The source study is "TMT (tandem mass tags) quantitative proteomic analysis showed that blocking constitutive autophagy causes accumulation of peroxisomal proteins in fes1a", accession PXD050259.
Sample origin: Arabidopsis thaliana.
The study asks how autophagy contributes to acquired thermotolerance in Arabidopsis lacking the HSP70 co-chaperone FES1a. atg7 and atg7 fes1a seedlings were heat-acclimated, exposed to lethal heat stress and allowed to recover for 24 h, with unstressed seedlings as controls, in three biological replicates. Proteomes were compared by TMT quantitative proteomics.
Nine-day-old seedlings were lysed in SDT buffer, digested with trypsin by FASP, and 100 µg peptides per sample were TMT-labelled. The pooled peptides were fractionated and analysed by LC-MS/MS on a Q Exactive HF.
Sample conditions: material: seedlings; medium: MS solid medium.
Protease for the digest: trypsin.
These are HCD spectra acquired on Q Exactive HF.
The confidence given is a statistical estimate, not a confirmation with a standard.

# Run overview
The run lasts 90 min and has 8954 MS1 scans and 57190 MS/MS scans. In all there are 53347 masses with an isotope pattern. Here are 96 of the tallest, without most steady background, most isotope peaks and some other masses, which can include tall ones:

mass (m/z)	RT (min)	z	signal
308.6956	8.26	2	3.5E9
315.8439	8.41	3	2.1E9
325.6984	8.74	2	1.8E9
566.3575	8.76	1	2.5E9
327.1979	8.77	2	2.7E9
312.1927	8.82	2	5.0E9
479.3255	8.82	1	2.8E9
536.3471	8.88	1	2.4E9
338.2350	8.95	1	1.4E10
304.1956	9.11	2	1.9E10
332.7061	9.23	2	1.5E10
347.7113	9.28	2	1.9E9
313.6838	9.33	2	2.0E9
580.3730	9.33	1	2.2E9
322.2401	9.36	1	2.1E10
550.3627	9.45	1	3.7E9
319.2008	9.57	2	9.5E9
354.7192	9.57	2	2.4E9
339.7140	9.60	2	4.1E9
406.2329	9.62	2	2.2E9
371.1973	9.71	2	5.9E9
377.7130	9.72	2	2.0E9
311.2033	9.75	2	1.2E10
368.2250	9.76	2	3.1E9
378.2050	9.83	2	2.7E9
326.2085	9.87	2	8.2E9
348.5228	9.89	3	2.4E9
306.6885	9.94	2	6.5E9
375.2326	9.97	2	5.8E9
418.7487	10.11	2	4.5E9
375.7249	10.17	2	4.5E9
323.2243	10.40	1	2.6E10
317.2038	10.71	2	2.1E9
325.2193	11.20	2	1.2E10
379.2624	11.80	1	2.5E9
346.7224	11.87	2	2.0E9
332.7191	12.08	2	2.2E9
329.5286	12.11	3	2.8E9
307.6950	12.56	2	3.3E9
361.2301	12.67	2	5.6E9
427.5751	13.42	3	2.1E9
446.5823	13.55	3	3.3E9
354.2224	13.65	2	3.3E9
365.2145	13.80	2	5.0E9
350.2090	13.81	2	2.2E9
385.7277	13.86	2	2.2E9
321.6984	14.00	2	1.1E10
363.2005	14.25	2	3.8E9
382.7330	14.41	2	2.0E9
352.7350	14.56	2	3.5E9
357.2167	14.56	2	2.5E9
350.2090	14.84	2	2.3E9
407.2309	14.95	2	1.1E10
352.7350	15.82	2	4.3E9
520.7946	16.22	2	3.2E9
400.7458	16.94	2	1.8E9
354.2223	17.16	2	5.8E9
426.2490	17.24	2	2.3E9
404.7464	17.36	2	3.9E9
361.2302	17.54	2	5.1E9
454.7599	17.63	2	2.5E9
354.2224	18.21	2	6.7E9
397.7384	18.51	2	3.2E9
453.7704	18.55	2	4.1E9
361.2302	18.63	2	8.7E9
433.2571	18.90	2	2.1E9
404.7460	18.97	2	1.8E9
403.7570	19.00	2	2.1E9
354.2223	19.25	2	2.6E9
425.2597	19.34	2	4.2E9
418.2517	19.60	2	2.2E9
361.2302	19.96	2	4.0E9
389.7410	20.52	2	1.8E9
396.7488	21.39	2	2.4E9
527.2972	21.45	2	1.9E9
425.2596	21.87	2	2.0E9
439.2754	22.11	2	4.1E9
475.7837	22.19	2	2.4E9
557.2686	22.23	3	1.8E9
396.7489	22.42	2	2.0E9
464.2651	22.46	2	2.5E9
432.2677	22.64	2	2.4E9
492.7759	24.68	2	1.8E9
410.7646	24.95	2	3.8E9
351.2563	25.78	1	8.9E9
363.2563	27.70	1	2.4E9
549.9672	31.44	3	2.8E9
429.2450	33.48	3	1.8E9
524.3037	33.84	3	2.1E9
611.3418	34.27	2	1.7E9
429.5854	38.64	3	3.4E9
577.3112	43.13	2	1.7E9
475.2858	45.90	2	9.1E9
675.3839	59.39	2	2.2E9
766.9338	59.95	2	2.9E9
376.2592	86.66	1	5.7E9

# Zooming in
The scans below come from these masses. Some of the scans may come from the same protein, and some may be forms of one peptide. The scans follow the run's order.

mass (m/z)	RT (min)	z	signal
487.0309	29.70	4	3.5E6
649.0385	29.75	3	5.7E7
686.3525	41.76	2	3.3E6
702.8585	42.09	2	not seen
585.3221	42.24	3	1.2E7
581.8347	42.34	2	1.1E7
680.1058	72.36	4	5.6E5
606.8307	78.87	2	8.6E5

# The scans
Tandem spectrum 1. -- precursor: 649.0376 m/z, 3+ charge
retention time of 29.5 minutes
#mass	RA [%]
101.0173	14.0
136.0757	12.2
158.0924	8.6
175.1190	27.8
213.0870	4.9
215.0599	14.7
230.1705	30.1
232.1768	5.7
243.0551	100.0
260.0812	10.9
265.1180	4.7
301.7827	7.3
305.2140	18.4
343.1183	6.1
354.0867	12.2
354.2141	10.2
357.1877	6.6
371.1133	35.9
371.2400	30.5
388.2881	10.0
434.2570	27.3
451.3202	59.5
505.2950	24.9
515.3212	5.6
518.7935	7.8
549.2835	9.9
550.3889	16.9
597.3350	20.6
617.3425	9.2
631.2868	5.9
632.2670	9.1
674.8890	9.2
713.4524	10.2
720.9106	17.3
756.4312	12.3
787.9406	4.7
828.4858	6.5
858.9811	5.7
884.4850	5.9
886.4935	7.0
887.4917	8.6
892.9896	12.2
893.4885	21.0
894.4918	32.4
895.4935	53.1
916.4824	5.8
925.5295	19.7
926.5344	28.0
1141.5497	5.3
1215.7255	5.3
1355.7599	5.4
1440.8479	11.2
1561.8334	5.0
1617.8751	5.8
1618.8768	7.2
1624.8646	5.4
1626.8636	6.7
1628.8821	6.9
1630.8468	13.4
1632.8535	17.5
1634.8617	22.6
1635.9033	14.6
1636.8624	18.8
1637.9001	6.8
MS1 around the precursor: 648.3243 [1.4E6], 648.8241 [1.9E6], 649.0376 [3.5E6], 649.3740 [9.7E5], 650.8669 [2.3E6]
First choice: [+304.2071]-EAPQGEK[+304.2071]PEPVR - 99%
From: Small ribosomal subunit protein uS19u (RPS15A, Q08112)
Ions assigned: [(158.0924, "y1-NH3"), (175.1190, "y1"), (305.2140, "intact tag"), (354.2141, "y3-NH3"), (371.2400, "y3"), (434.2570, "b1"), (505.2950, "b2"), (515.3212, "y6^2"), (597.3350, "y5"), (674.8890, "b7^2"), (720.9106, "y10^2"), (756.4312, "y11^2"), (787.9406, "b9^2")]

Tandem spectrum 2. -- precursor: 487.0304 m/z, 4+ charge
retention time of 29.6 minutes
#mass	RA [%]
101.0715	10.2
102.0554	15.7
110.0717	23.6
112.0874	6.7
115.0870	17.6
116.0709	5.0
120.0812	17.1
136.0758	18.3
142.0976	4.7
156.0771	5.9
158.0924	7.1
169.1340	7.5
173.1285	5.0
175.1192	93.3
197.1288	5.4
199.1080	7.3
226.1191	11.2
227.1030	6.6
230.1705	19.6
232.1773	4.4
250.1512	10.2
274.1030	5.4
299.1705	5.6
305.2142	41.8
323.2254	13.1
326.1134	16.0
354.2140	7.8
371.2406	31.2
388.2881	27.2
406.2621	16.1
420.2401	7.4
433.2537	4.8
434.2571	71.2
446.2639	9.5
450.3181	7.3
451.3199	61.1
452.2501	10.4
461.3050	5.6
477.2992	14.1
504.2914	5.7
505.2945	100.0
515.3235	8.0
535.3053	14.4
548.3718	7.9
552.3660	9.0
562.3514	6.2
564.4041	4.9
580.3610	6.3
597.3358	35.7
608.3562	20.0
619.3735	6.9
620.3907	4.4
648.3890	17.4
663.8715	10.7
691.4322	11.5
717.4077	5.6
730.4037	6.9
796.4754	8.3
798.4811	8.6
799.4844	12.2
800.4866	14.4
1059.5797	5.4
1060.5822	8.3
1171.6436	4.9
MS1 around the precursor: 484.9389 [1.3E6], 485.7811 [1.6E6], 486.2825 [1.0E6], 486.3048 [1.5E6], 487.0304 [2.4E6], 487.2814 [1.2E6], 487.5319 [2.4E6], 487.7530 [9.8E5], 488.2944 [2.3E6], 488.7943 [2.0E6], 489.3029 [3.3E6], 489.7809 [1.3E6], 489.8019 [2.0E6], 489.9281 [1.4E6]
Same neutral mass as scan 1, at another charge and at about the same time. Recurring here: scan 1's b1, b2, y1, y3, y5 and y6^2.
First choice: [+304.2071]-EAPQGEK[+304.2071]PEPVR - 99%
From: Small ribosomal subunit protein uS19u (RPS15A, Q08112)
Ions assigned: [(101.0715, "immonium Q"), (102.0554, "immonium E"), (112.0874, "immonium R-NH3"), (158.0924, "y1-NH3"), (169.1340, "PV-CO internal"), (175.1192, "y1"), (197.1288, "PV internal"), (199.1080, "PE-CO internal"), (226.1191, "PQ internal"), (227.1030, "PE internal"), (299.1705, "y5^2"), (305.2142, "intact tag"), (354.2140, "y3-NH3"), (371.2406, "y3"), (406.2621, "a1"), (434.2571, "b1"), (477.2992, "a2"), (505.2945, "b2"), (515.3235, "y6^2"), (562.3514, "EK[+304.2071] internal"), (597.3358, "y5"), (608.3562, "y8^2"), (619.3735, "GEK[+304.2071] internal"), (663.8715, "y9-NH3^2"), (730.4037, "b4")]

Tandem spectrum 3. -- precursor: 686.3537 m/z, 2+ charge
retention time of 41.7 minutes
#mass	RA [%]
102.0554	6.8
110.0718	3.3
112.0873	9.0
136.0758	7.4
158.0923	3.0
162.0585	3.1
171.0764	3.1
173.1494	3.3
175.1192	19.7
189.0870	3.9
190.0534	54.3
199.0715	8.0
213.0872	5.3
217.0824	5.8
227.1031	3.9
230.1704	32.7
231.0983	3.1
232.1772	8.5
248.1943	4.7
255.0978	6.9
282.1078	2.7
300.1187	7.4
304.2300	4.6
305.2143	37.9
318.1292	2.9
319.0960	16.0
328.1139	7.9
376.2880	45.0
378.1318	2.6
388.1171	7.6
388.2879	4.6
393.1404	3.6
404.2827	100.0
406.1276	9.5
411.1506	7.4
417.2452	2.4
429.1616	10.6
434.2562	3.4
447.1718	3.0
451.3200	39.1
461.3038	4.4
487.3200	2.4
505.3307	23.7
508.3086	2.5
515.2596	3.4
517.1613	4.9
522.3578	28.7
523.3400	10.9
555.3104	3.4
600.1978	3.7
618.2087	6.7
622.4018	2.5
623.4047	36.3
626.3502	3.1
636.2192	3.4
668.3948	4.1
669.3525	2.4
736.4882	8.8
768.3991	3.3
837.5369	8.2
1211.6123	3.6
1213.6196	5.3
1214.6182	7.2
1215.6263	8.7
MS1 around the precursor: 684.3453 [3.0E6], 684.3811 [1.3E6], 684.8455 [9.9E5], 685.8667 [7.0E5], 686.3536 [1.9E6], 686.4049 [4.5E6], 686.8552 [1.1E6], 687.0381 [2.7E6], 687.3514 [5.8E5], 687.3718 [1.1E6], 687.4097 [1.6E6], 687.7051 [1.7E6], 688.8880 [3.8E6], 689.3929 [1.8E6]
First choice: [+42.0106]-M[+15.9949]ESETLTAK[+304.2071] - 99%
From: Cytosolic sulfotransferase 18 (SOT18, Q9C9C9)
Ions assigned: [(102.0554, "immonium E"), (162.0585, "a1"), (190.0534, "b1"), (255.0978, "b2-CH4SO"), (300.1187, "SET-H2O internal"), (305.2143, "intact tag"), (318.1292, "SET internal"), (319.0960, "b2"), (378.1318, "a3"), (388.1171, "b3-H2O"), (406.1276, "b3"), (447.1718, "ESET internal"), (451.3200, "y1"), (505.3307, "y2-NH3"), (517.1613, "b4-H2O"), (522.3578, "y2"), (618.2087, "b5-H2O"), (623.4047, "y3"), (636.2192, "b5"), (736.4882, "y4"), (837.5369, "y5")]

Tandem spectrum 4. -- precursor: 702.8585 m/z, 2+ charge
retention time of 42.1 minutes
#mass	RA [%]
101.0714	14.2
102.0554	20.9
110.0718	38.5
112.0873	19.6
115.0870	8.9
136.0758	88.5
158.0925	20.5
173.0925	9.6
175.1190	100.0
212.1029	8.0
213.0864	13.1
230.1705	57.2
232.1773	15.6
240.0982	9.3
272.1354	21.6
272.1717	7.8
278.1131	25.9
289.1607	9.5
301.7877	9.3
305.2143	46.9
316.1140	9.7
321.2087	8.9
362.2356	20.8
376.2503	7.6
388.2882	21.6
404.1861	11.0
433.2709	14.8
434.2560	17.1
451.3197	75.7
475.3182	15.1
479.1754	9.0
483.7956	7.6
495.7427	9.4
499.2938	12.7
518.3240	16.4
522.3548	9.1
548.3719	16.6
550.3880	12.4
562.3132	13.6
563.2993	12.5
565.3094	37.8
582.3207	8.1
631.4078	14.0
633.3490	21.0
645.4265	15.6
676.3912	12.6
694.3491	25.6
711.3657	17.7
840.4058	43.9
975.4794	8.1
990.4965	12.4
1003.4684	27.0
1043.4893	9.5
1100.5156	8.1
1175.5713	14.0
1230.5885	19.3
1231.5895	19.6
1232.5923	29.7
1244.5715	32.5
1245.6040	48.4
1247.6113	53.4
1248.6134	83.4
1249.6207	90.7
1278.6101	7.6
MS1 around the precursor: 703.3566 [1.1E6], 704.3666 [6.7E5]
First choice: [+304.2071]-GYGEEYINR - 99%
From: Uncharacterized protein MCI2.1 (MCI2.1, Q94EZ5)
Ions assigned: [(102.0554, "immonium E"), (112.0873, "immonium R-NH3"), (136.0758, "immonium Y"), (158.0925, "y1-NH3"), (175.1190, "y1"), (272.1354, "y2-NH3"), (289.1607, "y2"), (305.2143, "intact tag"), (316.1140, "GEE internal"), (362.2356, "b1"), (479.1754, "YGEE internal"), (565.3094, "y4"), (582.3207, "b3"), (694.3491, "y5"), (711.3657, "b4"), (840.4058, "b5"), (975.4794, "a6"), (1003.4684, "b6"), (1230.5885, "b8"), (1231.5895, "b8 iso1"), (1232.5923, "b8 iso2")]

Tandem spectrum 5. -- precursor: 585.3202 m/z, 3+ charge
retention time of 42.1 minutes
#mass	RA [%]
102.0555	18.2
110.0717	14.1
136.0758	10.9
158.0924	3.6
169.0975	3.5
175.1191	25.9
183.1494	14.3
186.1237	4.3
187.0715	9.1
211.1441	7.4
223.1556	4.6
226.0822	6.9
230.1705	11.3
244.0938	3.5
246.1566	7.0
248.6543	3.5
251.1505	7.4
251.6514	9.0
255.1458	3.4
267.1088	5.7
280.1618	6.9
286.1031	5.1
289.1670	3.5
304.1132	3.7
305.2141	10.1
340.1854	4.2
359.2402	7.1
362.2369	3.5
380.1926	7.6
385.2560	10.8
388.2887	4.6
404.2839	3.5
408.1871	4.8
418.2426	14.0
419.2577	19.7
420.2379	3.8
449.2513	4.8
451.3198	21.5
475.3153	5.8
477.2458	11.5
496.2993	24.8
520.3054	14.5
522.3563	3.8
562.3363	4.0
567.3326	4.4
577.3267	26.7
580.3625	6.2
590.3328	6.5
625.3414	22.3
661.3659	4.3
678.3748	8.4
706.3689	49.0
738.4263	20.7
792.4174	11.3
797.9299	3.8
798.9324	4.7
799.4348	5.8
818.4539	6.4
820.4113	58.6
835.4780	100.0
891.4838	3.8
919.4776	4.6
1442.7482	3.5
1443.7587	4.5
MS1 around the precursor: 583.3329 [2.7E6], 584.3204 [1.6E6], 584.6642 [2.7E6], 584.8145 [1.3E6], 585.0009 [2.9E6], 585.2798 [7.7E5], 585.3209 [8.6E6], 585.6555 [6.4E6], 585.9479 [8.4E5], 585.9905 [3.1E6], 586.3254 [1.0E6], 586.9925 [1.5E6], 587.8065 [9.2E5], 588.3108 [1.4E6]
First choice: [+304.2071]-NTGENVPLEHIAR - 99%
From: Eukaryotic translation initiation factor 3 subunit K (TIF3K1, Q9SZA3)
Ions assigned: [(102.0555, "immonium E"), (110.0717, "immonium H"), (158.0924, "y1-NH3"), (175.1191, "y1"), (183.1494, "PL-CO internal"), (187.0715, "GE internal"), (211.1441, "PL internal"), (223.1556, "HI-CO internal"), (226.0822, "EN-H2O internal"), (244.0938, "EN internal"), (246.1566, "y2"), (248.6543, "y4^2"), (251.1505, "HI internal"), (267.1088, "EH internal"), (305.2141, "intact tag"), (340.1854, "PLE internal"), (359.2402, "y3"), (380.1926, "LEH internal"), (418.2426, "y7^2"), (419.2577, "b1"), (477.2458, "PLEH internal"), (496.2993, "y4"), (520.3054, "b2"), (577.3267, "b3"), (590.3328, "PLEHI internal"), (625.3414, "y5"), (661.3659, "PLEHIA internal"), (678.3748, "a4"), (706.3689, "b4"), (738.4263, "y6"), (792.4174, "a5"), (818.4539, "y7-NH3"), (820.4113, "b5"), (835.4780, "y7"), (891.4838, "a6"), (919.4776, "b6")]

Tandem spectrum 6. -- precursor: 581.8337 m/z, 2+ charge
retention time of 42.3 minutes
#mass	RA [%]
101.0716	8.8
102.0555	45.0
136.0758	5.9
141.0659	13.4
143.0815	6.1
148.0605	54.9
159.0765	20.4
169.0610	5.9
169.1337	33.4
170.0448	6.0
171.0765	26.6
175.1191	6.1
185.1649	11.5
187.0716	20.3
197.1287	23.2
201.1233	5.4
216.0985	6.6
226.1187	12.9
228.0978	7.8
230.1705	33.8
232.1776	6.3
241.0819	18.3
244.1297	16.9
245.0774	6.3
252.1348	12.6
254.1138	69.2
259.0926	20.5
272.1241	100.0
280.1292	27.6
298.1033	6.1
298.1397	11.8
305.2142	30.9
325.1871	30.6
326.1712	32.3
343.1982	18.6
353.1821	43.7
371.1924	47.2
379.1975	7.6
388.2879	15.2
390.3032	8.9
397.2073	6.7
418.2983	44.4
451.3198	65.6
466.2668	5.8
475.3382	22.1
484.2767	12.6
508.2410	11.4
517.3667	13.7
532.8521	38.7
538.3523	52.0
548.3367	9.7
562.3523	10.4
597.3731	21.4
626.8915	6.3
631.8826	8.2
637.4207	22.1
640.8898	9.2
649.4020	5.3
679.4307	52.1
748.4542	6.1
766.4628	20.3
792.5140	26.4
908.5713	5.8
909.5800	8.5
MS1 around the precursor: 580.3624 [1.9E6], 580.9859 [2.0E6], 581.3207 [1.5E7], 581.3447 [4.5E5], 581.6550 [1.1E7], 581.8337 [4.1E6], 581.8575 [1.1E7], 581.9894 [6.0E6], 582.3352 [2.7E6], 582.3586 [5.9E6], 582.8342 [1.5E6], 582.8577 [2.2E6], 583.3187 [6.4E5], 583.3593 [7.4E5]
First choice: [+42.0106]-GTPVEVSK[+304.2071] - 80%
From: UDP-glycosyltransferase 73B1 (UGT73B1, Q8VZE9), if the peptide is right
Ions assigned: [(102.0555, "immonium E"), (280.1292, "b3-H2O"), (298.1397, "b3"), (305.2142, "intact tag"), (379.1975, "b4-H2O"), (397.2073, "b4"), (451.3198, "y1"), (508.2410, "b5-H2O"), (538.3523, "y2"), (637.4207, "y3"), (748.4542, "y4-H2O"), (766.4628, "y4")]

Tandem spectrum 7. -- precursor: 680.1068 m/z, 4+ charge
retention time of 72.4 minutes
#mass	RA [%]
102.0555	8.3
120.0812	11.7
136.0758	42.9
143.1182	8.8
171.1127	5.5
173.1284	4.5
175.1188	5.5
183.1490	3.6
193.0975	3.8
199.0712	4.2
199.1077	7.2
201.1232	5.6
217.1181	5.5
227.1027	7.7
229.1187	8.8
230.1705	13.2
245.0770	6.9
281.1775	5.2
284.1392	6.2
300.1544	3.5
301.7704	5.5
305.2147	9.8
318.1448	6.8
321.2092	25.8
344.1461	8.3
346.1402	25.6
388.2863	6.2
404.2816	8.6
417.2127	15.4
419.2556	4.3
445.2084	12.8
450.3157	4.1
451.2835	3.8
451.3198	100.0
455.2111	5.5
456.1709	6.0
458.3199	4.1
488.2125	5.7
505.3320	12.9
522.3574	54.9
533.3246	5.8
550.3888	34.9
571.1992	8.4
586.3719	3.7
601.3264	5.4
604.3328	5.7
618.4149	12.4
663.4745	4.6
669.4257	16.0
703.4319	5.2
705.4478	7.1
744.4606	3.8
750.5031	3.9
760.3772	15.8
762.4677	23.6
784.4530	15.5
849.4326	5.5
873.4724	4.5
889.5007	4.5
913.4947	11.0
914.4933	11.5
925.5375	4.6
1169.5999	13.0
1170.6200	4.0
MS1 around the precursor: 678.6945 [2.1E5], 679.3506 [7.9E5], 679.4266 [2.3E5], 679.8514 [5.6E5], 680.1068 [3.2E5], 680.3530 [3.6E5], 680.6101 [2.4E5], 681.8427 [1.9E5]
First choice: [+304.2071]-VTISGYEDVPENDDESLVK[+304.2071] - 99%
From: Cysteine protease XCP1 (XCP1, O65493)
Ions assigned: [(102.0555, "immonium E"), (136.0758, "immonium Y"), (305.2147, "intact tag"), (344.1461, "EDV internal"), (404.2816, "b1"), (451.3198, "y1"), (456.1709, "PEND internal"), (505.3320, "b2"), (550.3888, "y2"), (571.1992, "PENDD internal"), (618.4149, "b3"), (663.4745, "y3"), (705.4478, "b4"), (744.4606, "b5-H2O"), (750.5031, "y4"), (762.4677, "b5"), (925.5375, "b6"), (1169.5999, "b8")]

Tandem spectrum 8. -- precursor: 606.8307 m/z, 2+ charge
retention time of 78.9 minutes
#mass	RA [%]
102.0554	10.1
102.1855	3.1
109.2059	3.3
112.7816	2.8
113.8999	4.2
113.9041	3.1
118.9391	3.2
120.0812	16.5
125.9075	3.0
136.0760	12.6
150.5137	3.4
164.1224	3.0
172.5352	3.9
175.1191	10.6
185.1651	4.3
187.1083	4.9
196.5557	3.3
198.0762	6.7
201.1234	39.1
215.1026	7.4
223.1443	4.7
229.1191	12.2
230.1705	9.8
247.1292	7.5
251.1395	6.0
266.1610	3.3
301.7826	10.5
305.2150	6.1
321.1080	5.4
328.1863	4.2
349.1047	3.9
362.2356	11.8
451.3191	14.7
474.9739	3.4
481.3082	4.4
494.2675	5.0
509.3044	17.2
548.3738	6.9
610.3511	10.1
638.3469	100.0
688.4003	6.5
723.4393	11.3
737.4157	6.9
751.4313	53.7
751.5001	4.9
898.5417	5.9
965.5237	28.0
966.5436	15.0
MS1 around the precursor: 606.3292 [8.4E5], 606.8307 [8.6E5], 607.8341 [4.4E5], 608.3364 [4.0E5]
First choice: unassigned

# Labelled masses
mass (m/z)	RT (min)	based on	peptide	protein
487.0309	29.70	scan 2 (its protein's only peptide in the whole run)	[+304.2071]-EAPQGEK[+304.2071]PEPVR	RPS15A (rests on one peptide)
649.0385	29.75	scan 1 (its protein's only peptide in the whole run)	[+304.2071]-EAPQGEK[+304.2071]PEPVR	RPS15A (rests on one peptide)
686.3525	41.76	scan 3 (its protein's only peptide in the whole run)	[+42.0106]-M[+15.9949]ESETLTAK[+304.2071]	SOT18 (rests on one peptide)
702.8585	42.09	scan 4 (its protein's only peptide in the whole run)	[+304.2071]-GYGEEYINR	MCI2.1 (rests on one peptide)
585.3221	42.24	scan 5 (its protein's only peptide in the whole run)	[+304.2071]-NTGENVPLEHIAR	TIF3K1 (rests on one peptide)
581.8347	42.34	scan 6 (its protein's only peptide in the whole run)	[+42.0106]-GTPVEVSK[+304.2071] (uncertain)	UGT73B1, if the peptide is right (rests on one peptide)
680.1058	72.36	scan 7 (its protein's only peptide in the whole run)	[+304.2071]-VTISGYEDVPENDDESLVK[+304.2071]	XCP1 (rests on one peptide)
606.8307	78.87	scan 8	unknown	-